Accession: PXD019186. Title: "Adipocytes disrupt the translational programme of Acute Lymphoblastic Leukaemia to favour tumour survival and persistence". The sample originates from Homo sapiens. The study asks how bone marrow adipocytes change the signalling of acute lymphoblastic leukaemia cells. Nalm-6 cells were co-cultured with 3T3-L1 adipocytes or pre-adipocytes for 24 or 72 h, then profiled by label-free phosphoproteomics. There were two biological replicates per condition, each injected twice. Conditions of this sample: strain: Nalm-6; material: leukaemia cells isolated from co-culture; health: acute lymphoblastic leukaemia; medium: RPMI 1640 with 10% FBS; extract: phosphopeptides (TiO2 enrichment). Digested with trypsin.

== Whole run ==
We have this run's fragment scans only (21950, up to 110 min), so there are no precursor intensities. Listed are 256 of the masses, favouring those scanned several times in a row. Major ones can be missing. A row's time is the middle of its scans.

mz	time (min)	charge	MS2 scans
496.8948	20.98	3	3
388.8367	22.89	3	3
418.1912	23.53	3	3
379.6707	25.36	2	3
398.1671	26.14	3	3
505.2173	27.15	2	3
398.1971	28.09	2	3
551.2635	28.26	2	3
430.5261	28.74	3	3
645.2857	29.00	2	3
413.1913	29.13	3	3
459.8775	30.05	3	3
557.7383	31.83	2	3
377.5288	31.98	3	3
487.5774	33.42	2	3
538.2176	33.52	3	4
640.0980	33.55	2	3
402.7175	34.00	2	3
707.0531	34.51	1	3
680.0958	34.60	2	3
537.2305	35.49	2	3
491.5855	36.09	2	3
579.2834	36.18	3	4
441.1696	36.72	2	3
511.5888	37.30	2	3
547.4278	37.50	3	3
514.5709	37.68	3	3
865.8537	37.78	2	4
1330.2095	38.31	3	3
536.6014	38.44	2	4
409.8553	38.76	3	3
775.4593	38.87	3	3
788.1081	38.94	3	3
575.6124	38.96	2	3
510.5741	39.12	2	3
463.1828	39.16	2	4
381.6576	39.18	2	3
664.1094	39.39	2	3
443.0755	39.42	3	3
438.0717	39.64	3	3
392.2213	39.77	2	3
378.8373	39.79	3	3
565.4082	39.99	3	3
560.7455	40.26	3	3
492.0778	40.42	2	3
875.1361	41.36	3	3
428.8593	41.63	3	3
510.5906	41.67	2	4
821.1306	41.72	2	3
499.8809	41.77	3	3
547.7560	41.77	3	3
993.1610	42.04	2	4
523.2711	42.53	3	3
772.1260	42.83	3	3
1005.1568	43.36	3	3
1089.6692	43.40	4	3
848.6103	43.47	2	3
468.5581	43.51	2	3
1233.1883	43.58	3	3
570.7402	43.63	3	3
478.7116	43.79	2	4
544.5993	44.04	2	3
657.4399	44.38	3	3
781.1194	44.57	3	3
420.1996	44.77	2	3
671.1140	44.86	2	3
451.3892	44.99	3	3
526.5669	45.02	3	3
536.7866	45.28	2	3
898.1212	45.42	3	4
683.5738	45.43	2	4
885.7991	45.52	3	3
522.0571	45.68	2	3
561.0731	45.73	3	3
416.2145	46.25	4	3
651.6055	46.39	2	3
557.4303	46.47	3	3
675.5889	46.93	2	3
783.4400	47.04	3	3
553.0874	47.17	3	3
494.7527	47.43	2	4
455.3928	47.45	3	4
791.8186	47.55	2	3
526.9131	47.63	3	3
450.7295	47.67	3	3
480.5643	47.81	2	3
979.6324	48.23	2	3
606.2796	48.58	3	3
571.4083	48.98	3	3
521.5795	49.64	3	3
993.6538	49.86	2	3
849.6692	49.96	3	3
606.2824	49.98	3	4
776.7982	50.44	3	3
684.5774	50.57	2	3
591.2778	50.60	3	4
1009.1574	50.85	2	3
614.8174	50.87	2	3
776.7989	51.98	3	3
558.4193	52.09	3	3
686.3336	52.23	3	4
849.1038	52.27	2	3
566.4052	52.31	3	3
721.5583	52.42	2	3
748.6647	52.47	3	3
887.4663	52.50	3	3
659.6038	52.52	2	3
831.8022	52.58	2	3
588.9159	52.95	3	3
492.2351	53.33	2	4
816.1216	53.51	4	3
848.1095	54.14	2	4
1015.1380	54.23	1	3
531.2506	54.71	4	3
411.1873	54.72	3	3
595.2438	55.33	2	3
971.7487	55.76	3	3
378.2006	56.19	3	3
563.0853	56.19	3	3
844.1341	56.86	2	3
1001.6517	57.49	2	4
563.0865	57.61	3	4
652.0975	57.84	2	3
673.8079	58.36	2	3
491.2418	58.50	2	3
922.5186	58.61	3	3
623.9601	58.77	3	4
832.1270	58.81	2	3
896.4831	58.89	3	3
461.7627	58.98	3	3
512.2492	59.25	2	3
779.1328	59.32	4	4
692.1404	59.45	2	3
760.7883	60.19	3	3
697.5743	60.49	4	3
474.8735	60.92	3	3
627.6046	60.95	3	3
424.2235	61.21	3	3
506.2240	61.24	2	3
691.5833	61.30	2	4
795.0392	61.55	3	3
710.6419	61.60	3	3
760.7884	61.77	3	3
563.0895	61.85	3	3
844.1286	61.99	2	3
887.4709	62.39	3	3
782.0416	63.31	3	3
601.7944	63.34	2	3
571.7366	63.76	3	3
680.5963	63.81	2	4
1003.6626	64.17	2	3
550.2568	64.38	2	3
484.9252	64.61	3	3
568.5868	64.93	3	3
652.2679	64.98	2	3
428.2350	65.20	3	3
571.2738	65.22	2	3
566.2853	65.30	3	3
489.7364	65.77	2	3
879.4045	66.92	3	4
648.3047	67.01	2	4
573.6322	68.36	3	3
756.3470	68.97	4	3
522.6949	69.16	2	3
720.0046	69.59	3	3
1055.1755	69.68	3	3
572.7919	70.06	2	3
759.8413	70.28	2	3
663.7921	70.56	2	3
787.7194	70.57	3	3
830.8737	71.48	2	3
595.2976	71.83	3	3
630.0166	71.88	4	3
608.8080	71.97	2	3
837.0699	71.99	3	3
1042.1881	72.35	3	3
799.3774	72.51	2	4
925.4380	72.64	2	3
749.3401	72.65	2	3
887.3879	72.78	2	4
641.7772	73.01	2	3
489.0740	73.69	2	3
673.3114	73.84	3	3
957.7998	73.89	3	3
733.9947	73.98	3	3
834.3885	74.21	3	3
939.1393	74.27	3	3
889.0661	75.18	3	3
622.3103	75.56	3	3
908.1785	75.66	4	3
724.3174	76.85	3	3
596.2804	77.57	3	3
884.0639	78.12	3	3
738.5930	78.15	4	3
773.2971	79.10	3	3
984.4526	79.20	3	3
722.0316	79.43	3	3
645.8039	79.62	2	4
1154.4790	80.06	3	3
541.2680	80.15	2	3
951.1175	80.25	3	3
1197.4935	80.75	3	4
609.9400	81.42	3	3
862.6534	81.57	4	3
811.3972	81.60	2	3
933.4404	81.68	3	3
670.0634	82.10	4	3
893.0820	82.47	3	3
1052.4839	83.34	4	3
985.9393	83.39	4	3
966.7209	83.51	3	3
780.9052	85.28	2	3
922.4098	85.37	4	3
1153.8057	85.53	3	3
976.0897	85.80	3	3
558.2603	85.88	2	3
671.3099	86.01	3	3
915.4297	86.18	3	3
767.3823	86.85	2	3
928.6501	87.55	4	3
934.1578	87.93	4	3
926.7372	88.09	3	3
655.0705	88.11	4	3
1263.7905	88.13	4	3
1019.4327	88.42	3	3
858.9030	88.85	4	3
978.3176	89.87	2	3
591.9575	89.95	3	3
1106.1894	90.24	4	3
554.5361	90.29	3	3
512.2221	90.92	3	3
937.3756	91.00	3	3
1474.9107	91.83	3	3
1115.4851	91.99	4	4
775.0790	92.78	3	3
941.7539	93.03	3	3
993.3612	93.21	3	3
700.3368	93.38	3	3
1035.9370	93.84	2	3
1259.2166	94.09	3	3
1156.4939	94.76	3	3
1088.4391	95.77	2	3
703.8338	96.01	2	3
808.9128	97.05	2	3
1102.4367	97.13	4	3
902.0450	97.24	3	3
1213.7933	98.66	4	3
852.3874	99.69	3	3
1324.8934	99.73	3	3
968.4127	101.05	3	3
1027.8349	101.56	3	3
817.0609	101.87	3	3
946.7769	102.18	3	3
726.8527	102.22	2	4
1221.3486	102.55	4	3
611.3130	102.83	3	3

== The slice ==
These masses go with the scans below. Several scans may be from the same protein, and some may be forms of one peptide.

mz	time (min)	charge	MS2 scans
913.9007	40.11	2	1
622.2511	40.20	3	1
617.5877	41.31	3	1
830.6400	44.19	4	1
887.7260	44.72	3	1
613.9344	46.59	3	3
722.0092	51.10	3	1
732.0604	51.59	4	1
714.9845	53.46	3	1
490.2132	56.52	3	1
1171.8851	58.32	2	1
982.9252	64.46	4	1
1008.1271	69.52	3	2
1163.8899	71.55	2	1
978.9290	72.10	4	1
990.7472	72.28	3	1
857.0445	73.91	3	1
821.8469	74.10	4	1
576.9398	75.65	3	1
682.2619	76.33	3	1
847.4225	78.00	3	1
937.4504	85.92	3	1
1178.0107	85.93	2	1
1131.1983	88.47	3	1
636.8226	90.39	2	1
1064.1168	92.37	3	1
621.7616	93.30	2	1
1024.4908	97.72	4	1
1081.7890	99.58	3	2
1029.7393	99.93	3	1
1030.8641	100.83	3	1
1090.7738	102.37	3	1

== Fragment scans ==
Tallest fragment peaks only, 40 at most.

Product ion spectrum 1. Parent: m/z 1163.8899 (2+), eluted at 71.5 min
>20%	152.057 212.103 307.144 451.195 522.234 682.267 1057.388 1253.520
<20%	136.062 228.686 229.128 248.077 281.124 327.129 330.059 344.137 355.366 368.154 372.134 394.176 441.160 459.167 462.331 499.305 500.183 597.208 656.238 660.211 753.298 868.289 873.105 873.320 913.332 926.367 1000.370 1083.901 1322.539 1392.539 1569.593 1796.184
Marked peaks: internal PN (212.10), y2 (307.14), internal DPN (327.13), internal PNC(+57.02) (372.13), y3 (394.18), y4 (451.20), internal PNC(+57.02)S (459.17), b4 (500.18), y5 (522.23), b5 (660.21), y6 (682.27), y7 (753.30), y8 (913.33), y9 (1000.37), y10 (1057.39), y12 (1253.52), y13-H3PO4 (1322.54), y15-H3PO4 (1569.59)
Potential peptides:
  (+42.01)-MDPNC(+57.02)SC(+57.02)S(+79.97)PVGSC(+57.02)AC(+57.02)AGSC(+57.02)K [0.90]
  (+42.01)-MDPNC(+57.02)S(+79.97)C(+57.02)SPVGSC(+57.02)AC(+57.02)AGSC(+57.02)K [0.10]
Localization is not certain.
Source protein: Metallothionein-1X (MT1X, P80297)

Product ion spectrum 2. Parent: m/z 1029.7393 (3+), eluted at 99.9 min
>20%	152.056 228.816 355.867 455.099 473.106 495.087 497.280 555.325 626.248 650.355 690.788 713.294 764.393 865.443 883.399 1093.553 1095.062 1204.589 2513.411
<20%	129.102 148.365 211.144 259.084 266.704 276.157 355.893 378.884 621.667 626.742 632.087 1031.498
Marked peaks: y1-H2O (129.10), y2 (276.16), b11++ (626.74), y5 (650.36), b6 (713.29), y6 (764.39), y7 (865.44), b8 (883.40), y9 (1093.55)
Potential peptides:
  M(+15.99)ADHLEGLSS(+79.97)DDEET(+79.97)STDITNFNLEK [0.25]
  M(+15.99)ADHLEGLS(+79.97)SDDEET(+79.97)STDITNFNLEK [0.20]
  M(+15.99)ADHLEGLS(+79.97)S(+79.97)DDEETSTDITNFNLEK [0.15]
  M(+15.99)ADHLEGLSS(+79.97)DDEETS(+79.97)TDITNFNLEK [0.10]
Localization is not certain.
Source protein: PAX3- and PAX7-binding protein 1 (PAXBP1, Q9Y5B6), if the peptide is right

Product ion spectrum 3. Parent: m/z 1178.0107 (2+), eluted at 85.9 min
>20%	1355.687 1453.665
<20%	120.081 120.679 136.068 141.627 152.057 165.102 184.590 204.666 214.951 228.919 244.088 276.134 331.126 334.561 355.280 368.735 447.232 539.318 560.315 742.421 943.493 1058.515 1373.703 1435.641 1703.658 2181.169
Marked peaks: immonium F (120.08), b2 (276.13), internal QSD (331.13), y4 (447.23), y5 (560.32), y7-H3PO4 (742.42), y9-H3PO4 (943.49), y10-H3PO4 (1058.52), y13-H3PO4 (1355.69), y13-H2O (1435.64), y13 (1453.67)
Potential peptides:
  FQSDSSSYPTVDSNS(+79.97)LLGQSR [0.80]
  FQSDSSSYPTVDS(+79.97)NSLLGQSR [0.10]
Localization is not certain.
Source protein: Serine/arginine repetitive matrix protein 2 (SRRM2, Q9UQ35)

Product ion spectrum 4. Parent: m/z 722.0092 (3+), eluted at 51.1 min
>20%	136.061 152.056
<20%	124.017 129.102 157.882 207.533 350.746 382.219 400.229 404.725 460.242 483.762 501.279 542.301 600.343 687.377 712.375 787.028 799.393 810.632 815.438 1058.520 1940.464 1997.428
Marked peaks: y3-H2O (382.22), y3 (400.23), y4 (501.28), b5 (542.30), y5 (600.34), y6 (687.38), b7-H3PO4 (712.38), y7 (815.44), y9 (1058.52)
Potential peptides:
  RQGSITS(+79.97)PQANEQSVTPQR [0.75]
  RQGSIT(+79.97)SPQANEQSVTPQR [0.15]
Localization is not certain.
Source protein: Serine/arginine repetitive matrix protein 2 (SRRM2, Q9UQ35)

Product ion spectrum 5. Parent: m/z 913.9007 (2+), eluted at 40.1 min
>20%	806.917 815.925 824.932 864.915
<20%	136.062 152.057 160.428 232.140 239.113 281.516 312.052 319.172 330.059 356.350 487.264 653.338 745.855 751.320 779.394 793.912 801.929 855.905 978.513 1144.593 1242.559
Marked peaks: y2 (232.14), b2 (239.11), y3 (319.17), y5 (487.26), y7-H3PO4 (653.34), y15-H3PO4++ (745.86), y7 (751.32), prec-H3PO4++ (864.92), b10-H3PO4 (978.51), b12-H3PO4 (1242.56)
Potential peptides:
  THTTALAGRS(+79.97)PS(+79.97)PASGR [0.80]
  THT(+79.97)TALAGRSPS(+79.97)PASGR [0.05]
Localization is not certain.
Source protein: Serine/arginine repetitive matrix protein 2 (SRRM2, Q9UQ35)

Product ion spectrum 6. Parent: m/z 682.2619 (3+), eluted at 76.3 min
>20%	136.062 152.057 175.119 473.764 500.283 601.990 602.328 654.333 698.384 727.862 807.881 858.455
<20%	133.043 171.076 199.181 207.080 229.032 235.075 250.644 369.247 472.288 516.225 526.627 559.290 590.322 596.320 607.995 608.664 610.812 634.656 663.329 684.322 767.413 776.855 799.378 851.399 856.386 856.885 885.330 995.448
Marked peaks: immonium C(cam) (133.04), b2-CH4SO (171.08), y1 (175.12), a2 (207.08), b2 (235.08), y4++ (250.64), y4 (500.28), y6 (698.38), y13-H3PO4++ (776.86)
Potential peptides:
  M(+15.99)SC(+57.02)FS(+79.97)RPSMS(+79.97)PTPLDR [0.45]
  M(+15.99)SC(+57.02)FSRPS(+79.97)MS(+79.97)PTPLDR [0.40]
Localization is not certain.
Source protein: Serine/arginine repetitive matrix protein 2 (SRRM2, Q9UQ35)

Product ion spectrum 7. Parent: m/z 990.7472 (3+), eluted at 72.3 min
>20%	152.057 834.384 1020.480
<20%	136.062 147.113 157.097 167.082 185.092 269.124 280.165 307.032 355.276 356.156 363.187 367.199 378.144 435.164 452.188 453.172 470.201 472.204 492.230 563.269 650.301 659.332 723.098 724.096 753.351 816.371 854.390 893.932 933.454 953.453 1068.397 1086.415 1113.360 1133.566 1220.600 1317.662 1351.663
Marked peaks: y1 (147.11), internal PS-CO (157.10), b2-H3PO4 (167.08), internal PS (185.09), internal PGN (269.12), b3-H3PO4 (280.17), internal PGNS (356.16), y3 (363.19), b4-H3PO4 (367.20), b3 (378.14), internal PGNSN (470.20), internal PSSAE (472.20), y4 (492.23), y5 (563.27), y6 (650.30), y13++ (659.33), y8-H2O (816.37), y8 (834.38), y18++ (893.93), y9 (933.45), y10 (1020.48), b11-H3PO4 (1086.42), b10 (1113.36), y11 (1133.57), y12 (1220.60), y13 (1317.66)
Potential peptides:
  S(+79.97)PISDNSGC(+57.02)DAPGNSNPSLSVPSSAESEK [0.90]
  SPIS(+79.97)DNSGC(+57.02)DAPGNSNPSLSVPSSAESEK [0.05]
Localization is not certain.
Source protein: Protein SCAF11 (SCAF11, Q99590)

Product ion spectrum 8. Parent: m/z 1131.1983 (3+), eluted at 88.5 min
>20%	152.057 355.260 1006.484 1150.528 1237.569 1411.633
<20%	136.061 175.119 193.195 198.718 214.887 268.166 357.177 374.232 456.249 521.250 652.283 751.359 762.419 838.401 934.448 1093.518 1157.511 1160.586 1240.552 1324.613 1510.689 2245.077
Marked peaks: y1 (175.12), internal PVA (268.17), internal APTS (357.18), internal PTSAV (456.25), y4 (521.25), y6 (751.36), y7 (838.40), y9 (1006.48), y10 (1093.52), y11 (1150.53), b11 (1157.51), b12-H3PO4 (1160.59), y12 (1237.57), b12-H2O (1240.55), y13 (1324.61), y14 (1411.63), y15 (1510.69)
Potential peptides:
  KLSTTGS(+79.97)SDSITPVAPTSAVSSSGSPASVMTNMR [0.20]
  KLSTTGSS(+79.97)DSITPVAPTSAVSSSGSPASVMTNMR [0.20]
  KLS(+79.97)TTGSSDSITPVAPTSAVSSSGSPASVMTNMR [0.20]
  KLST(+79.97)TGSSDSITPVAPTSAVSSSGSPASVMTNMR [0.10]
Localization is not certain.
Source protein: TSC22 domain family protein 1 (TSC22D1, Q15714), if the peptide is right

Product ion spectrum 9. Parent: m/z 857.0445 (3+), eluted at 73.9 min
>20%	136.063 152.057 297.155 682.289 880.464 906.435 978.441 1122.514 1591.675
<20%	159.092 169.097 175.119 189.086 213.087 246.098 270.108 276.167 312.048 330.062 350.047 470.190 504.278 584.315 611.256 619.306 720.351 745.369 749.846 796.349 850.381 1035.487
Marked peaks: immonium W (159.09), internal AP (169.10), y1 (175.12), internal PD (213.09), internal PDG (270.11), y2 (276.17), internal PAQ (297.16), internal PDGAE (470.19), y4 (504.28), b6-H3PO4 (584.32), b5 (611.26), y5 (619.31), b6 (682.29), y6 (720.35), y14++ (796.35), b8 (850.38), b9-H3PO4 (880.46), y7 (906.44), b9 (978.44), y9 (1122.51), y14 (1591.68)
Potential peptides:
  RSS(+79.97)TVAPAQPDGAESEWTDVETR [0.40]
  RS(+79.97)STVAPAQPDGAESEWTDVETR [0.40]
  RSST(+79.97)VAPAQPDGAESEWTDVETR [0.15]
Localization is not certain.
Source protein: Kinesin-like protein KIF23 (KIF23, Q02241)

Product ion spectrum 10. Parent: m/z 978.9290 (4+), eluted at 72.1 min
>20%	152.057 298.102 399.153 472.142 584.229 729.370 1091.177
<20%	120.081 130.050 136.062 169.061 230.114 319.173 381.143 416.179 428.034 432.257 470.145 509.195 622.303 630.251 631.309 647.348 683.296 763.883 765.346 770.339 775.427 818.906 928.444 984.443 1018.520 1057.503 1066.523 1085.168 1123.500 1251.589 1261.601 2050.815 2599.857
Marked peaks: immonium F (120.08), b2-H2O (169.06), internal TQ (230.11), b3-H2O (298.10), y3 (319.17), b4-H2O (399.15), internal GETQ (416.18), y4 (432.26), b6-H2O (584.23), y11-H2O++ (622.30), y11++ (631.31), y6 (647.35), b7-H2O (683.30), y13++ (729.37), y14-H3PO4++ (763.88), y17-H3PO4++ (928.44), y9 (1018.52), y30+++ (1123.50), y11 (1261.60)
Potential peptides:
  EGETQGVAFEHESPADFQNSQS(+79.97)PVQDQDKSQLSGR [0.85]
Source protein: RNA-binding protein 6 (RBM6, P78332)

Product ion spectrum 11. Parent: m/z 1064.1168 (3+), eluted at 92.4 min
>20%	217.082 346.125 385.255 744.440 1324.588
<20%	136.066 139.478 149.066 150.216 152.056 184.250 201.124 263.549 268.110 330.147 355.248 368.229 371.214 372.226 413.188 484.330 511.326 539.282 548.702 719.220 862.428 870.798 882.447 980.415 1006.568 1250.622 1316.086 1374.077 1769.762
Marked peaks: b2 (217.08), b3 (346.13), y3-NH3 (368.23), y3 (385.26), y4 (484.33), y6 (744.44), y8 (1006.57), y10 (1250.62), y24-H3PO4++ (1324.59)
Potential peptides:
  TDEVPAGGSRS(+79.97)EAEDEDDEDYVPYVPLR [0.45]
  TDEVPAGGS(+79.97)RSEAEDEDDEDYVPYVPLR [0.45]
Localization is not certain.
Source protein: Probable ATP-dependent RNA helicase DDX41 (DDX41, Q9UJV9)

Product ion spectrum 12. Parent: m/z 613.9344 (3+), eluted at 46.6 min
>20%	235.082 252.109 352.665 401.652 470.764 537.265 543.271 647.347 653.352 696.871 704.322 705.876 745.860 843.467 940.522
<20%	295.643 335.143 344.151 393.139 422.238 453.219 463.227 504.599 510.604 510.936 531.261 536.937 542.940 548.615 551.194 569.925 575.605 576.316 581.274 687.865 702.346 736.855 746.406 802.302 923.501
Marked peaks: b2-NH3 (235.08), b2 (252.11), b7-H3PO4++ (401.65), y8++ (422.24), y4 (463.23), y9++ (470.76), y5 (576.32), prec-H3PO4+++ (581.27), y6 (647.35), y13-H3PO4++ (702.35), y14-H3PO4++ (745.86), b7-H3PO4 (802.30), y8 (843.47), y9-NH3 (923.50), y9 (940.52)
Potential peptides:
  NHSGS(+79.97)RT(+79.97)PPVALNSSR [0.55]
  NHS(+79.97)GS(+79.97)RTPPVALNSSR [0.20]
  NHS(+79.97)GSRT(+79.97)PPVALNSSR [0.20]
Localization is not certain.
Source protein: Serine/arginine repetitive matrix protein 2 (SRRM2, Q9UQ35)

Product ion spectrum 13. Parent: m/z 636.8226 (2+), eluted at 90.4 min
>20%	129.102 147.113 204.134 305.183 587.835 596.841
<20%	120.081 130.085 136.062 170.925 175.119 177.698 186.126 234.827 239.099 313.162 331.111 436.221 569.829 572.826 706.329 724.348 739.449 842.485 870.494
Marked peaks: y1-H2O (129.10), y1-NH3 (130.09), y1 (147.11), y2-H2O (186.13), y2 (204.13), y3 (305.18), b3-H3PO4 (313.16), y4 (436.22), prec-H3PO4++ (587.84), b6-H2O (706.33), b7-H3PO4 (739.45), b8-H3PO4 (870.49)
Potential peptides:
  RSS(+79.97)LLSLMTGK [0.55]
  RS(+79.97)SLLSLMTGK [0.40]
Localization is not certain.
Source protein: Rab11 family-interacting protein 1 (RAB11FIP1, Q6WKZ4)

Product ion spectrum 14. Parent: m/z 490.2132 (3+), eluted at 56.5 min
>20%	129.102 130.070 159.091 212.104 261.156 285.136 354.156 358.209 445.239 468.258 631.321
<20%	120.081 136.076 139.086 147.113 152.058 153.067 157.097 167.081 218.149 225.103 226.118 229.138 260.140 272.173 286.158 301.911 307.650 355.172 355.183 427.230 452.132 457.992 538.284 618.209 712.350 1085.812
Marked peaks: immonium F (120.08), y1-H2O (129.10), y1 (147.11), immonium W (159.09), internal PN (212.10), y2 (261.16), b2 (285.14), y5-NH3++ (307.65), b3-H3PO4 (354.16), y3 (358.21), y4-H2O (427.23), y4 (445.24), b3 (452.13), b5-H2O (618.21), y5 (631.32)
Potential peptides:
  FHS(+79.97)PSTTWSPNK [0.98]
Source protein: Protein SCAF11 (SCAF11, Q99590)

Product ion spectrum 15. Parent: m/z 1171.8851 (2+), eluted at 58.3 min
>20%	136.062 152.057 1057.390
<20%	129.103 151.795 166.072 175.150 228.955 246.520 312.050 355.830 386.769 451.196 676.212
Relative to scan 1, this peptide measures about 15.99 Da heavier. Shared peaks include that scan's y4 and y10. Shifted by that mass: scan 1's b5 to 676.21.
Marked peaks: y1-H2O (129.10), y4 (451.20), b5 (676.21), y10 (1057.39)
Potential peptides:
  (+42.01)-M(+15.99)DPNC(+57.02)SC(+57.02)S(+79.97)PVGSC(+57.02)AC(+57.02)AGSC(+57.02)K [0.50]
  (+42.01)-M(+15.99)DPNC(+57.02)S(+79.97)C(+57.02)SPVGSC(+57.02)AC(+57.02)AGSC(+57.02)K [0.05]
Localization is not certain.
Source protein: Metallothionein-1X (MT1X, P80297), if the peptide is right

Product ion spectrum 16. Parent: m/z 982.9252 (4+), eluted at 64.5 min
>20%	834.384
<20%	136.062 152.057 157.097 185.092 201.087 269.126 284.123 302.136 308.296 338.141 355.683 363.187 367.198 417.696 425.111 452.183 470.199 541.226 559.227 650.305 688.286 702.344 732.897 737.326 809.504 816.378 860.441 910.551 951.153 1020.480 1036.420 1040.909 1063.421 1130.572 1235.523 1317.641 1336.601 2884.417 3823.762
Compared with scan 7, this peptide measures about 958.45 Da heavier. The peaks in common include that scan's y3, y6, y8, y10 and y13. Shifted by that mass: scan 7's b3 to 1336.60 (b12 here).
Marked peaks: internal PS-CO (157.10), internal PS (185.09), b2 (201.09), internal PGN (269.13), b3-H2O (284.12), b3 (302.14), y3 (363.19), y8++ (417.70), internal PGNSN (470.20), y6 (650.31), y7 (737.33), y8-H2O (816.38), y8 (834.38), y10 (1020.48), b19++ (1036.42), b20-NH3++ (1063.42), y13 (1317.64), b12 (1336.60)
Potential peptides:
  AETASQSQRS(+79.97)PISDNSGC(+57.02)DAPGNSNPSLSVPSSAESEK [0.55]
  AETAS(+79.97)QSQRSPISDNSGC(+57.02)DAPGNSNPSLSVPSSAESEK [0.15]
  AETASQS(+79.97)QRSPISDNSGC(+57.02)DAPGNSNPSLSVPSSAESEK [0.10]
Localization is not certain.
Source protein: Protein SCAF11 (SCAF11, Q99590), if the peptide is right

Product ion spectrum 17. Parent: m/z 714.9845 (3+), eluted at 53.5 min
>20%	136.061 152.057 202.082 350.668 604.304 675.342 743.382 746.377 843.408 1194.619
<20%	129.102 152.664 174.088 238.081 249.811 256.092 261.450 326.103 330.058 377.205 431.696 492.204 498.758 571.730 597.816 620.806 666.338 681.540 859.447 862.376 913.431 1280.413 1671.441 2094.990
Marked peaks: a2 (174.09), b2 (202.08), b3-NH3 (256.09), y10++ (498.76), y12++ (597.82), y6 (604.30), y13++ (666.34), y7 (675.34), y15++ (743.38), y8 (746.38), y17-H3PO4++ (843.41), y12 (1194.62)
Potential peptides:
  NSASMS(+79.97)PGHPTHLAAAASAER [0.98]
Source protein: Nuclear receptor corepressor 1 (NCOR1, O75376)

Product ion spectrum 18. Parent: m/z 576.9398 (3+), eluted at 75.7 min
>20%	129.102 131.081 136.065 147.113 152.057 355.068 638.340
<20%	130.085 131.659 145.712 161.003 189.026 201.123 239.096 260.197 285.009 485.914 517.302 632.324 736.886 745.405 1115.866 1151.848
Marked peaks: y1-H2O (129.10), y1-NH3 (130.09), a2 (131.08), y1 (147.11), y2 (260.20), y4 (517.30), y5 (632.32), y11++ (638.34), y13-H3PO4++ (736.89), y6 (745.41)
Potential peptides:
  SAS(+79.97)QSSLDKLDQELK [0.85]
  S(+79.97)ASQSSLDKLDQELK [0.05]
  SASQS(+79.97)SLDKLDQELK [0.05]
  SASQSS(+79.97)LDKLDQELK [0.05]
Localization is not certain.
Source protein: C-Jun-amino-terminal kinase-interacting protein 4 (SPAG9, O60271)

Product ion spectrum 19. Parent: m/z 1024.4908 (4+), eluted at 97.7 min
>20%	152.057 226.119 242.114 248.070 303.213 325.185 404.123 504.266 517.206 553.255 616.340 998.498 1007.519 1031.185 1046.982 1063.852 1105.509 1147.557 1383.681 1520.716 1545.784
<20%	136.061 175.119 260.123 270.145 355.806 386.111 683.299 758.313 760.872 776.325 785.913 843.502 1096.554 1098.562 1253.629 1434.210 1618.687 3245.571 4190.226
Marked peaks: y1 (175.12), internal PQ (226.12), internal STA-H2O (242.11), b2 (248.07), internal STA (260.12), y2 (303.21), internal PQV (325.19), b4-H2O (404.12), y9-H3PO4++ (504.27), b5-H2O (517.21), y9++ (553.26), y5 (616.34), internal PQVNED (683.30), y14-H3PO4++ (760.87), b8-H2O (776.33), y18-H3PO4++ (998.50), y9-H3PO4 (1007.52), y20-H3PO4++ (1098.56), y9 (1105.51), y20++ (1147.56), y22++ (1253.63), y25-H3PO4++ (1383.68), y14-H3PO4 (1520.72), y28-H3PO4++ (1545.78), y14 (1618.69)
Potential peptides:
  SC(+57.02)SSISTALPQVNEDLVSLPHQLPEASEPPQS(+79.97)PSEKR [0.90]
Source protein: Ubiquitin carboxyl-terminal hydrolase 36 (USP36, Q9P275)

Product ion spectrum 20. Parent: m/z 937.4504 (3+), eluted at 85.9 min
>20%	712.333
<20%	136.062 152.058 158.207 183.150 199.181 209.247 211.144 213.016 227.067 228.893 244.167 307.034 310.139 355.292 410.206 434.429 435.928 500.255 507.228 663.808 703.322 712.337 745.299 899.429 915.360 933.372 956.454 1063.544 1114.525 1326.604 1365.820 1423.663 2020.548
Marked peaks: internal IP-CO (183.15), a2 (199.18), internal IP (211.14), internal PPD (310.14), y4 (500.26), y13++ (663.81), y14-H2O++ (703.32), y14++ (712.33), y8 (899.43), y9 (956.45), y11 (1114.53), y13 (1326.60), y14 (1423.66)
Potential peptides:
  LIPSVGS(+79.97)PASSTPLPPDGTGPNSTPNNR [0.25]
  LIPSVGSPASST(+79.97)PLPPDGTGPNSTPNNR [0.15]
  LIPSVGSPASS(+79.97)TPLPPDGTGPNSTPNNR [0.05]
  LIPS(+79.97)VGSPASSTPLPPDGTGPNSTPNNR [0.05]
Localization is not certain.
Source protein: B-cell CLL/lymphoma 9 protein (BCL9, O00512), if the peptide is right

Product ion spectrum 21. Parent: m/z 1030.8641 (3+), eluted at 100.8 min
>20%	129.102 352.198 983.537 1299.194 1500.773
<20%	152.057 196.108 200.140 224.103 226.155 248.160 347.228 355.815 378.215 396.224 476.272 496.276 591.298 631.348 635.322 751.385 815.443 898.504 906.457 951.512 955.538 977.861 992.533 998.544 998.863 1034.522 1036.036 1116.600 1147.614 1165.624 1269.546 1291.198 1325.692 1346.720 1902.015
Marked peaks: y1-H2O (129.10), internal AK (200.14), internal PK (226.16), y2 (248.16), y3 (347.23), b4-H3PO4 (396.22), y4 (476.27), internal PAVVE (496.28), y5 (591.30), y8 (906.46), y17++ (951.51), b10-H3PO4 (992.53), y9 (1034.52), y10 (1147.61), y21++ (1165.62), y24++ (1299.19), y13 (1500.77), y17 (1902.02)
Potential peptides:
  TS(+79.97)PKPAVVETVTTAKPQQIQALMDEVTK [0.70]
  T(+79.97)SPKPAVVETVTTAKPQQIQALMDEVTK [0.20]
Localization is not certain.
Source protein: Methionine--tRNA ligase, cytoplasmic (MARS1, P56192)

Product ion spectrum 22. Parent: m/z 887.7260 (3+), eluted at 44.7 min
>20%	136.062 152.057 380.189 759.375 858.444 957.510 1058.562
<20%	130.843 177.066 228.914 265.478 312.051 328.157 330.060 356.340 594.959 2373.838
Marked peaks: y7++ (380.19), y7 (759.38), y8 (858.44), y9 (957.51), y10 (1058.56)
Potential peptides:
  S(+79.97)PGPNHTSNSSNASNATVVPQNSSAR [0.35]
  SPGPNHTSNSSNAS(+79.97)NATVVPQNSSAR [0.05]
  SPGPNHTS(+79.97)NSSNASNATVVPQNSSAR [0.05]
  SPGPNHTSNSS(+79.97)NASNATVVPQNSSAR [0.05]
Localization is not certain.
Source protein: WW domain-containing adapter protein with coiled-coil (WAC, Q9BTA9), if the peptide is right

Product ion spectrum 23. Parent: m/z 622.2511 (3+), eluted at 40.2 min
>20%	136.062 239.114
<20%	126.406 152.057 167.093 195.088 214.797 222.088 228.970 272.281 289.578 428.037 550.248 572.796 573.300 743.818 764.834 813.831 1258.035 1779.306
Marked peaks: none made
Potential peptides: no peptide assigned

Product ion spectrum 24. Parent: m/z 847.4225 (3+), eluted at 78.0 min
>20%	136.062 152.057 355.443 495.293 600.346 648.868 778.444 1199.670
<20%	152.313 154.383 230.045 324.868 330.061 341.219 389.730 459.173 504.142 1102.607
Marked peaks: y3 (341.22), y8++ (389.73), y5 (495.29), y12++ (600.35), y13++ (648.87), y8 (778.44), y11 (1102.61), y12 (1199.67)
Potential peptides:
  NLS(+79.97)PTPASPNQGPPPQVPVSPGPPK [0.35]
  NLSPTPAS(+79.97)PNQGPPPQVPVSPGPPK [0.35]
  NLSPT(+79.97)PASPNQGPPPQVPVSPGPPK [0.25]
Localization is not certain.
Source protein: Endoplasmic reticulum junction formation protein lunapark (LNPK, Q9C0E8)

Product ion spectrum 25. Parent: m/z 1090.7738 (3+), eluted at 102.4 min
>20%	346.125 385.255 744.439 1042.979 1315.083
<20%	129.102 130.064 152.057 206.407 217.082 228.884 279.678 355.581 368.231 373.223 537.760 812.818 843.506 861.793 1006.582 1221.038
Marked peaks: b2 (217.08), b3 (346.13), y3-NH3 (368.23), y3 (385.26), y6 (744.44), y7 (843.51)
Potential peptides:
  TDEVPAGGS(+79.97)RS(+79.97)EAEDEDDEDYVPYVPLR [0.55]
Source protein: Probable ATP-dependent RNA helicase DDX41 (DDX41, Q9UJV9), if the peptide is right

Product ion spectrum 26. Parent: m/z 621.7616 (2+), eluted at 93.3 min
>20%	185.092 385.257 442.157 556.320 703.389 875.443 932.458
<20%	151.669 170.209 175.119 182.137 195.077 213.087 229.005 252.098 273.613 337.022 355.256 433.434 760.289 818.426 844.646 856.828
Marked peaks: y1 (175.12), b2-H3PO4 (213.09), y3 (385.26), b5-H3PO4 (442.16), y5 (556.32), y6 (703.39), b8-H3PO4 (760.29), y7 (818.43), y8 (875.44), y9 (932.46)
Potential peptides:
  (+42.01)-S(+79.97)TGGDFGNPLR [0.90]
  (+42.01)-ST(+79.97)GGDFGNPLR [0.10]
Localization is not certain.
Source protein: Ras-related protein Rab-6A (RAB6A, P20340)

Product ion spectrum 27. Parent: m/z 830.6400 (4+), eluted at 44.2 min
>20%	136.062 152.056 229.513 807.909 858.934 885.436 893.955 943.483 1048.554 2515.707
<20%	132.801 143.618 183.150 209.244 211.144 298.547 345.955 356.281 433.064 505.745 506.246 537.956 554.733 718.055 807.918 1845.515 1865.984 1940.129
Marked peaks: y13++ (807.91), y15-NH3++ (885.44), y15++ (893.96), y16++ (943.48), y18++ (1048.55)
Potential peptides:
  GSAS(+79.97)PHKSS(+79.97)PQPLVATPSQHHQQQQQQIK [0.35]
  GSAS(+79.97)PHKS(+79.97)SPQPLVATPSQHHQQQQQQIK [0.05]
  GS(+79.97)AS(+79.97)PHKSSPQPLVATPSQHHQQQQQQIK [0.05]
  GS(+79.97)ASPHKSS(+79.97)PQPLVATPSQHHQQQQQQIK [0.05]
Localization is not certain.
Source protein: CXXC-type zinc finger protein 1 (CXXC1, Q9P0U4), if the peptide is right

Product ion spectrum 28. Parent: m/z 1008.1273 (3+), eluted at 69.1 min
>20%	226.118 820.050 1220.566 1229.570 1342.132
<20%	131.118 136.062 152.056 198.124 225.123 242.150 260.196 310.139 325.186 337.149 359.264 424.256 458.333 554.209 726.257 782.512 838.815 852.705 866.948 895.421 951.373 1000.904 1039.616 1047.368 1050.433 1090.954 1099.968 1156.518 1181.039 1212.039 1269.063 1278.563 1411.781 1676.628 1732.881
Marked peaks: internal QP-CO (198.12), b2-NH3 (225.12), internal QP (226.12), b2 (242.15), y2 (260.20), internal PPD (310.14), internal PQV (325.19), y3 (359.26), internal PQVV (424.26), y4 (458.33), internal PPDED (554.21), y7 (782.51), y15-H3PO4++ (866.95), y9 (1039.62), y21-H3PO4++ (1181.04), y22-H3PO4++ (1229.57), y22++ (1278.56), y24-H3PO4++ (1342.13), y12 (1411.78), y15-H3PO4 (1732.88)
Potential peptides:
  IQPQPPDEDGDHS(+79.97)DKEDEQPQVVVLK [0.90]
Source protein: Uncharacterized protein KIAA1143 (KIAA1143, Q96AT1)

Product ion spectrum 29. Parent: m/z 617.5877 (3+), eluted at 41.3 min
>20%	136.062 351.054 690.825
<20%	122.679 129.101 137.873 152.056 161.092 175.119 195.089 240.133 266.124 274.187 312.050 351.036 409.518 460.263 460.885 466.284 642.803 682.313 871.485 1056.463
Marked peaks: y1 (175.12), y2 (274.19), y11-NH3++ (682.31), y11++ (690.83), y8 (1056.46)
Potential peptides:
  TS(+79.97)SDPNLNNHC(+57.02)QEVR [0.40]
  TSS(+79.97)DPNLNNHC(+57.02)QEVR [0.25]
  T(+79.97)SSDPNLNNHC(+57.02)QEVR [0.20]
Localization is not certain.
Source protein: Phosphatidylinositol-3,5-bisphosphate 3-phosphatase MTMR4 (MTMR4, Q9NYA4)

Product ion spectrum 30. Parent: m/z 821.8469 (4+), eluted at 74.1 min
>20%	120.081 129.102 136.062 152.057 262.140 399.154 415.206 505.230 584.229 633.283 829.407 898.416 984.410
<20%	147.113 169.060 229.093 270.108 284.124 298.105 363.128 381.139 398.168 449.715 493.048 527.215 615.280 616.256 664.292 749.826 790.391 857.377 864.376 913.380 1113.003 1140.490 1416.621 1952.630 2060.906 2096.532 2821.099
Marked peaks: immonium F (120.08), y1-H2O (129.10), y1 (147.11), b2-H2O (169.06), y2 (262.14), internal PAD (284.12), b3-H2O (298.11), b4-H2O (399.15), y7++ (415.21), y8-H3PO4++ (449.72), y4 (505.23), b5-H2O (527.22), b6-H2O (584.23), y5-H2O (615.28), y5-NH3 (616.26), y5 (633.28), b14++ (749.83), y7 (829.41), y8-H3PO4 (898.42)
Potential peptides:
  EGETQGVAFEHESPADFQNSQS(+79.97)PVQDQDK [0.90]
Source protein: RNA-binding protein 6 (RBM6, P78332)

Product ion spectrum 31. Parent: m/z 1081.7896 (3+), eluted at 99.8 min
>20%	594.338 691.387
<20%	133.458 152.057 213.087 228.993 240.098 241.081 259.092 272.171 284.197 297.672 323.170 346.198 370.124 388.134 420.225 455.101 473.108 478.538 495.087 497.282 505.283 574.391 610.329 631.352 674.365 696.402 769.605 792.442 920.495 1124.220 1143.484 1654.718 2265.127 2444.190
Marked peaks: internal EE-H2O (241.08), internal EE (259.09), y2 (272.17), b3 (284.20), y5++ (297.67), internal PPQ (323.17), y6++ (346.20), internal EEE-H2O (370.12), internal EEE (388.13), internal PPPQ (420.23), y4 (497.28), y5 (594.34), y6-NH3 (674.37), y6 (691.39), y7 (792.44), y8 (920.50), y19-H3PO4++ (1143.48)
Potential peptides:
  IGLLGEYGGDS(+79.97)DYEEEEEEEQTPPPQPR [0.70]
  IGLLGEY(+79.97)GGDSDYEEEEEEEQTPPPQPR [0.10]
  IGLLGEYGGDSDY(+79.97)EEEEEEEQTPPPQPR [0.10]
Localization is not certain.
Source protein: RNA-binding protein 6 (RBM6, P78332)

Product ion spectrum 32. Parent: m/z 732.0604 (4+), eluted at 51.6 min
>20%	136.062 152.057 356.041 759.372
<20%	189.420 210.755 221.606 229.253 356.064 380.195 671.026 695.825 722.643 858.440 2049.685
Marked peaks: none made
Potential peptides: no reliable match

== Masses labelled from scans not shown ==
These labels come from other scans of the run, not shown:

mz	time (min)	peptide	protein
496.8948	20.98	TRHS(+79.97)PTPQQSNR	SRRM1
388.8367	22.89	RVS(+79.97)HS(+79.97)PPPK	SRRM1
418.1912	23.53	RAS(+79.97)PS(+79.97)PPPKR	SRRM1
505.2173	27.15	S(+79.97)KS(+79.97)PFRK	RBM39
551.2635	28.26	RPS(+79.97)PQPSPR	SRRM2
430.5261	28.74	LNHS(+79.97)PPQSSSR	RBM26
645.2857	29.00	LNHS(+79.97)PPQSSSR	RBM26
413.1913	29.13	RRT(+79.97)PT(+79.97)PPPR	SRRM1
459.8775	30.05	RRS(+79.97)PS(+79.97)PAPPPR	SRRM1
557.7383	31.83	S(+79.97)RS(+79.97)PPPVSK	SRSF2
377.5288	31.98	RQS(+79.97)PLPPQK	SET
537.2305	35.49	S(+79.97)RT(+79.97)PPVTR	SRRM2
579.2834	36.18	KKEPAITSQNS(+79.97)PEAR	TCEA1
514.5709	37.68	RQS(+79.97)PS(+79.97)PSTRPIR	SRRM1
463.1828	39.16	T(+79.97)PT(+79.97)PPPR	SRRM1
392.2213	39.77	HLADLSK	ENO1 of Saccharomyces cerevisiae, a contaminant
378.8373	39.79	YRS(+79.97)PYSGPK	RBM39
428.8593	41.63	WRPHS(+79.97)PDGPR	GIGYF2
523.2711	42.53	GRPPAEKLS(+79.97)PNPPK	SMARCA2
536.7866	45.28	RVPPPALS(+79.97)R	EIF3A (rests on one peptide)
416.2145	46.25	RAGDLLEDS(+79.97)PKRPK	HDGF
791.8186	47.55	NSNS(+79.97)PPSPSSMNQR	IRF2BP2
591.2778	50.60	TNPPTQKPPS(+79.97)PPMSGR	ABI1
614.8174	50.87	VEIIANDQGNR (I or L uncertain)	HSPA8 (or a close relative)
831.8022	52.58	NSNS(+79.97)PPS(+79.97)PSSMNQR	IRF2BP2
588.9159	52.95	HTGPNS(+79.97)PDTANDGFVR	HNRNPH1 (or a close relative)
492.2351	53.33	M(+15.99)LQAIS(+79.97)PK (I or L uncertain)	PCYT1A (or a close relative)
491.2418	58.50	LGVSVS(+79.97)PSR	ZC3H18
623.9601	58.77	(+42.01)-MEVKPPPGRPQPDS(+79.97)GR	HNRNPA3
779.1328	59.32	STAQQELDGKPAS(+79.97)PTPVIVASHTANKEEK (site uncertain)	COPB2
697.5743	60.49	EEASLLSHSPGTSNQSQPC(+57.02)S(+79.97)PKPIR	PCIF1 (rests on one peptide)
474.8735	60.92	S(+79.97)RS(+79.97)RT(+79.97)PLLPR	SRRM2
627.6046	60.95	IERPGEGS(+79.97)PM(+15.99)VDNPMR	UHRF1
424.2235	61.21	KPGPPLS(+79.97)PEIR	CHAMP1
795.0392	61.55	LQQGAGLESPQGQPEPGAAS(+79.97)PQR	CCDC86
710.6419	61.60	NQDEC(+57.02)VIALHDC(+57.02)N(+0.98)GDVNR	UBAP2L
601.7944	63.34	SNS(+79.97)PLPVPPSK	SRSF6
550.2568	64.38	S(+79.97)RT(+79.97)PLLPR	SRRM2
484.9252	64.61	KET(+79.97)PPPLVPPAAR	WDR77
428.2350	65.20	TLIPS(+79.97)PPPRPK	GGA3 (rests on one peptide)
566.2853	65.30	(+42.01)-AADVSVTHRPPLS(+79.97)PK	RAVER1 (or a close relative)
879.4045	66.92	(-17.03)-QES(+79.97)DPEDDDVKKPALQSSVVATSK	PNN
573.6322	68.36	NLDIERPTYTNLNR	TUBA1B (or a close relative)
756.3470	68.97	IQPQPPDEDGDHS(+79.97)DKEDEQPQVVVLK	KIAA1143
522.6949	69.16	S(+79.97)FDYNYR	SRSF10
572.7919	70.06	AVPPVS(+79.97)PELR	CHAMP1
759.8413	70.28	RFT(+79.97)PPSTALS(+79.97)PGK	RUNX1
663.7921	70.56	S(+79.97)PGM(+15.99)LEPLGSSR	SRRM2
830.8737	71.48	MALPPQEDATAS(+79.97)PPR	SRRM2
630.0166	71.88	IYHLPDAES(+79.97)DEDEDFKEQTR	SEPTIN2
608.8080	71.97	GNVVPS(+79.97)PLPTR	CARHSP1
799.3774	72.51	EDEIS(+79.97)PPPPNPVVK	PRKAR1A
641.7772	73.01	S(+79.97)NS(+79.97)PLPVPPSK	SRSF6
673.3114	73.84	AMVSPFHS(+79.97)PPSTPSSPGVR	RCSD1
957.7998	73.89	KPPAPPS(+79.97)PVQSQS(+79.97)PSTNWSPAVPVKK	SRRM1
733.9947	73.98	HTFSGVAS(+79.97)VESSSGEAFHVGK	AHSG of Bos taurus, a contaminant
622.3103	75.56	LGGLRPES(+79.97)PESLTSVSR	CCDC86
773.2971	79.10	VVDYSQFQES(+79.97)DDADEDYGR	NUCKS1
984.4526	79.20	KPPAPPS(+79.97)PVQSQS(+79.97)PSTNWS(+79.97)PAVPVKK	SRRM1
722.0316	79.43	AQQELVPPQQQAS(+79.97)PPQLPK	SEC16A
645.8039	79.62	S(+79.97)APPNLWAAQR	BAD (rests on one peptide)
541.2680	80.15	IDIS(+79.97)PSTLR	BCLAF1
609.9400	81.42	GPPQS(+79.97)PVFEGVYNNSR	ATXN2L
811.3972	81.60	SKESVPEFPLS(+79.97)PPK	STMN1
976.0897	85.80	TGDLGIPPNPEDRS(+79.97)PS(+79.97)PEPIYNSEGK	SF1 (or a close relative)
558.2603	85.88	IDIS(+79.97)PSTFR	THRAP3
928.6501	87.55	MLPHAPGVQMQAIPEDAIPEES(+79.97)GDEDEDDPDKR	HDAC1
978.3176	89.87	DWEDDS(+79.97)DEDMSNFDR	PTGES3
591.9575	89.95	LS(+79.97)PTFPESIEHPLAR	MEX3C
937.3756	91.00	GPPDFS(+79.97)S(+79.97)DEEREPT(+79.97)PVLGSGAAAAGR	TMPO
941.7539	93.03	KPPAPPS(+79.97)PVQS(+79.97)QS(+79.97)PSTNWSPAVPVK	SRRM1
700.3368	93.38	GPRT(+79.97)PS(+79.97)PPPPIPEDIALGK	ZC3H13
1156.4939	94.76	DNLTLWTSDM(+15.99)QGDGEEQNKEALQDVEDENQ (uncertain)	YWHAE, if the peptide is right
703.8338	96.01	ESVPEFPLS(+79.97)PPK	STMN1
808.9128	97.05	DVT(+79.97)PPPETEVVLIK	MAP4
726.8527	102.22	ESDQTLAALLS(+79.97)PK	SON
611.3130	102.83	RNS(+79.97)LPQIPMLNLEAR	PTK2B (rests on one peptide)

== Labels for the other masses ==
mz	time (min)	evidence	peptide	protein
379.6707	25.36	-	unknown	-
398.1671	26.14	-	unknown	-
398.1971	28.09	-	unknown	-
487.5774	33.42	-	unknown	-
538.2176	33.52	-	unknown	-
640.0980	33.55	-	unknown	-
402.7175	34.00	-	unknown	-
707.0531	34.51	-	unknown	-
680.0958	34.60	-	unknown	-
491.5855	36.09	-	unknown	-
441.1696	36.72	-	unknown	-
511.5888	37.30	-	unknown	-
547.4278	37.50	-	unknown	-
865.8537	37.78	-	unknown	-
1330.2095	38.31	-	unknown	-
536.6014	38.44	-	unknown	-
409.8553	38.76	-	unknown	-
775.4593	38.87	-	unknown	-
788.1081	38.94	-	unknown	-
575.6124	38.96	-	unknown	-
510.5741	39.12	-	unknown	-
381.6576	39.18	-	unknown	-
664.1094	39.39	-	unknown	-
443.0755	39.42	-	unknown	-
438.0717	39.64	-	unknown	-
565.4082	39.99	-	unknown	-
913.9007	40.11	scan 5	THTTALAGRS(+79.97)PS(+79.97)PASGR (site uncertain)	SRRM2
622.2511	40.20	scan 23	unknown	-
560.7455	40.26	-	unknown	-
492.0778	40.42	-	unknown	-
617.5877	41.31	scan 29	TS(+79.97)SDPNLNNHC(+57.02)QEVR (site uncertain)	MTMR4
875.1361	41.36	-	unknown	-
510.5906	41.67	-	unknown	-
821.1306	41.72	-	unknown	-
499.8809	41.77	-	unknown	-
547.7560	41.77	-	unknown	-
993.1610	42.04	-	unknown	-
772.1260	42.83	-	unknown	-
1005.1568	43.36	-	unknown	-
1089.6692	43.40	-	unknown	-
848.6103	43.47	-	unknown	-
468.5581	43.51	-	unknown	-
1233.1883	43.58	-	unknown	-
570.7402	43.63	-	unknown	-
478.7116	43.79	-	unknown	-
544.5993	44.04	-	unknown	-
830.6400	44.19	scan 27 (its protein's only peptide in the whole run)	GSAS(+79.97)PHKSS(+79.97)PQPLVATPSQHHQQQQQQIK (only a guess)	CXXC1, if the peptide is right (rests on one peptide)
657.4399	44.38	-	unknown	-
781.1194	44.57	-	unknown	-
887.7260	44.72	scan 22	S(+79.97)PGPNHTSNSSNASNATVVPQNSSAR (only a guess)	WAC, if the peptide is right
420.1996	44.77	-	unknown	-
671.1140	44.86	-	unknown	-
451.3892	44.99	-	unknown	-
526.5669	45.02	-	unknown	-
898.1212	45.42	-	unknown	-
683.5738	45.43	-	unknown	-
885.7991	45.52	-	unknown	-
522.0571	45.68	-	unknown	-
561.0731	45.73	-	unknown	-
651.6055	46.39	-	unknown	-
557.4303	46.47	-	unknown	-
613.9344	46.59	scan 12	NHSGS(+79.97)RT(+79.97)PPVALNSSR (site uncertain)	SRRM2
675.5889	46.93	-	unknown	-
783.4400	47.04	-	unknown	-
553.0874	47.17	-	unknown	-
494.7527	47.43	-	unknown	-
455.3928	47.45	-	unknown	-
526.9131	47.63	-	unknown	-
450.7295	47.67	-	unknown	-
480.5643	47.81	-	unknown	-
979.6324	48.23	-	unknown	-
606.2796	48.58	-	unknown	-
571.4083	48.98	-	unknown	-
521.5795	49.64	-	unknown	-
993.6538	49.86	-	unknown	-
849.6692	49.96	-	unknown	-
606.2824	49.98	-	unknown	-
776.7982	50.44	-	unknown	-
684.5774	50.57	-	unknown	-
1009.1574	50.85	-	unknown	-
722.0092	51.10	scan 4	RQGSITS(+79.97)PQANEQSVTPQR (site uncertain)	SRRM2
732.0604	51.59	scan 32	unknown	-
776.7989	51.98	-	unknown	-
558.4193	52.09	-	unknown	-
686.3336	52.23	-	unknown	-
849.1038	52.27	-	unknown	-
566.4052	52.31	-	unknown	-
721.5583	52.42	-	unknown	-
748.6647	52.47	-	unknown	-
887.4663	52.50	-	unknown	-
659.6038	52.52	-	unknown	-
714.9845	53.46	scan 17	NSASMS(+79.97)PGHPTHLAAAASAER	NCOR1
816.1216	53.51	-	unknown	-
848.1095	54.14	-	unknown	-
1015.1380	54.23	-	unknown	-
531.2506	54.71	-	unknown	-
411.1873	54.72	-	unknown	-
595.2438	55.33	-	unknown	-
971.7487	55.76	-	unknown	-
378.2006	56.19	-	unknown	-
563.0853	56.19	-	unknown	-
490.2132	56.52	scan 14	FHS(+79.97)PSTTWSPNK	SCAF11
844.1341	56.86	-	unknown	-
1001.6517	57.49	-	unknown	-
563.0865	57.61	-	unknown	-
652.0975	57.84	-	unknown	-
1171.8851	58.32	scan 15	(+42.01)-M(+15.99)DPNC(+57.02)SC(+57.02)S(+79.97)PVGSC(+57.02)AC(+57.02)AGSC(+57.02)K (uncertain)	MT1X, if the peptide is right
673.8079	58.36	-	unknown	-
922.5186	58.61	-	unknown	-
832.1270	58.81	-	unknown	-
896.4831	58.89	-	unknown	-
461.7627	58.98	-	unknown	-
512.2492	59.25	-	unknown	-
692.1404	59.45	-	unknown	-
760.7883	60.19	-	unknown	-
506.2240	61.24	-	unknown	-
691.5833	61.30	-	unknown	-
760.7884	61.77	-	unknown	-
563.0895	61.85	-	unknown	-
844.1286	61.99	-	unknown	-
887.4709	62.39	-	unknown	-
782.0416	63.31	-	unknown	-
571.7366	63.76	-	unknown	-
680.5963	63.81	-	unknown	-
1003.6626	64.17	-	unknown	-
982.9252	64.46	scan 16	AETASQSQRS(+79.97)PISDNSGC(+57.02)DAPGNSNPSLSVPSSAESEK (uncertain)	SCAF11, if the peptide is right
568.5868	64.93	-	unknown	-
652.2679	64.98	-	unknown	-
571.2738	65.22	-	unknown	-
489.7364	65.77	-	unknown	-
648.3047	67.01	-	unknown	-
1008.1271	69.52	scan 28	IQPQPPDEDGDHS(+79.97)DKEDEQPQVVVLK	KIAA1143
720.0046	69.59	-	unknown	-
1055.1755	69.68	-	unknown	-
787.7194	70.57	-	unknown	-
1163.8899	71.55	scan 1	(+42.01)-MDPNC(+57.02)SC(+57.02)S(+79.97)PVGSC(+57.02)AC(+57.02)AGSC(+57.02)K (site uncertain)	MT1X
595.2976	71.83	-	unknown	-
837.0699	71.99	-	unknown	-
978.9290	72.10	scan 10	EGETQGVAFEHESPADFQNSQS(+79.97)PVQDQDKSQLSGR	RBM6
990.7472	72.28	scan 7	S(+79.97)PISDNSGC(+57.02)DAPGNSNPSLSVPSSAESEK (site uncertain)	SCAF11
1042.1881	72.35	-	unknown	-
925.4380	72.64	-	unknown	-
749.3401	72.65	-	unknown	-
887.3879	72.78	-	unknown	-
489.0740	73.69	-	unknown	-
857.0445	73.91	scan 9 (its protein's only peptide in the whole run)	RSS(+79.97)TVAPAQPDGAESEWTDVETR (site uncertain)	KIF23 (rests on one peptide)
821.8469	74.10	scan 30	EGETQGVAFEHESPADFQNSQS(+79.97)PVQDQDK	RBM6
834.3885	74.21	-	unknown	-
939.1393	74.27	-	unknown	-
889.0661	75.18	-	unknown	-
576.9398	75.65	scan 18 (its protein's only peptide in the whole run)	SAS(+79.97)QSSLDKLDQELK (site uncertain)	SPAG9 (rests on one peptide)
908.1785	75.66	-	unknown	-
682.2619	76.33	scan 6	M(+15.99)SC(+57.02)FS(+79.97)RPSMS(+79.97)PTPLDR (site uncertain)	SRRM2
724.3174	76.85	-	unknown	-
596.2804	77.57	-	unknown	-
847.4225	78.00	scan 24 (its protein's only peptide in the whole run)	NLS(+79.97)PTPASPNQGPPPQVPVSPGPPK (site uncertain)	LNPK (rests on one peptide)
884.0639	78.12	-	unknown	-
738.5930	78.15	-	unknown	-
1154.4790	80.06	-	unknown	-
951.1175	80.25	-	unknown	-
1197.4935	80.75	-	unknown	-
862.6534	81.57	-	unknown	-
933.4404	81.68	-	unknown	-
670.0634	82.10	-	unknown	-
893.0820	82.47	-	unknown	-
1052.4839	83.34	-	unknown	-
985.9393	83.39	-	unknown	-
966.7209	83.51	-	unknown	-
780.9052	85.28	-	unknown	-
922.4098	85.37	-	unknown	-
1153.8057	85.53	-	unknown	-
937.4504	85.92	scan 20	LIPSVGS(+79.97)PASSTPLPPDGTGPNSTPNNR (only a guess)	BCL9, if the peptide is right
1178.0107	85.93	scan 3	FQSDSSSYPTVDSNS(+79.97)LLGQSR (site uncertain)	SRRM2
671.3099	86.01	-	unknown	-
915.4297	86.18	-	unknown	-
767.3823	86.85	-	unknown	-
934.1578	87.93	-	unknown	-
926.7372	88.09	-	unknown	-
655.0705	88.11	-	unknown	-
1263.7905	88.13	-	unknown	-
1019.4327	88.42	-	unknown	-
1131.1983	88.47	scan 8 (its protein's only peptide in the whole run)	KLSTTGS(+79.97)SDSITPVAPTSAVSSSGSPASVMTNMR (only a guess)	TSC22D1, if the peptide is right (rests on one peptide)
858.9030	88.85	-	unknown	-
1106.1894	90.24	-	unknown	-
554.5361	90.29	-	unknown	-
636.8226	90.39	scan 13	RSS(+79.97)LLSLMTGK (site uncertain)	RAB11FIP1
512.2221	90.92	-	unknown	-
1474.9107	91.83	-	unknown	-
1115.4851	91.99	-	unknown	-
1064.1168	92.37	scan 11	TDEVPAGGSRS(+79.97)EAEDEDDEDYVPYVPLR (site uncertain)	DDX41
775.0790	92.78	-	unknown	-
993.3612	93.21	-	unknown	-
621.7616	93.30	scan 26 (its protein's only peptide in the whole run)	(+42.01)-S(+79.97)TGGDFGNPLR (site uncertain)	RAB6A (rests on one peptide)
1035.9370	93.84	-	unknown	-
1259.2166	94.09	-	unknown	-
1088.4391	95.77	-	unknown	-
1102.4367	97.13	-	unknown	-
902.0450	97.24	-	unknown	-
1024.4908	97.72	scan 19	SC(+57.02)SSISTALPQVNEDLVSLPHQLPEASEPPQS(+79.97)PSEKR	USP36
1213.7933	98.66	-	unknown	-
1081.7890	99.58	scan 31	IGLLGEYGGDS(+79.97)DYEEEEEEEQTPPPQPR (site uncertain)	RBM6
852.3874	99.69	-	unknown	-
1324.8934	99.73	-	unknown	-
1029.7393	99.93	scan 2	M(+15.99)ADHLEGLSS(+79.97)DDEET(+79.97)STDITNFNLEK (only a guess)	PAXBP1, if the peptide is right
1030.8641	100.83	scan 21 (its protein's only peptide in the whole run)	TS(+79.97)PKPAVVETVTTAKPQQIQALMDEVTK (site uncertain)	MARS1 (rests on one peptide)
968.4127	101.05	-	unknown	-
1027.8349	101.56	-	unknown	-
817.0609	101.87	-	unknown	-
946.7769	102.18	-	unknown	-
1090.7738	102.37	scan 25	TDEVPAGGS(+79.97)RS(+79.97)EAEDEDDEDYVPYVPLR (uncertain)	DDX41, if the peptide is right
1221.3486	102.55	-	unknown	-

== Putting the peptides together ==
- Scans 3, 4, 5, 6 and 12: 5 peptides of Serine/arginine repetitive matrix protein 2 (SRRM2, Q9UQ35). These scans cover residues 286-302, 851-869, 1138-1158 and 2098-2129 of its 2752 residues.
- Scans 7 and 14: 2 peptides of Protein SCAF11 (SCAF11, Q99590). These scans cover residues 338-366 and 794-805 of its 1463 residues. Scan 16 may belong here too.
- Scans 10, 30 and 31: 3 peptides of RNA-binding protein 6 (RBM6, P78332). These scans cover residues 341-375 and 902-929 of its 1123 residues.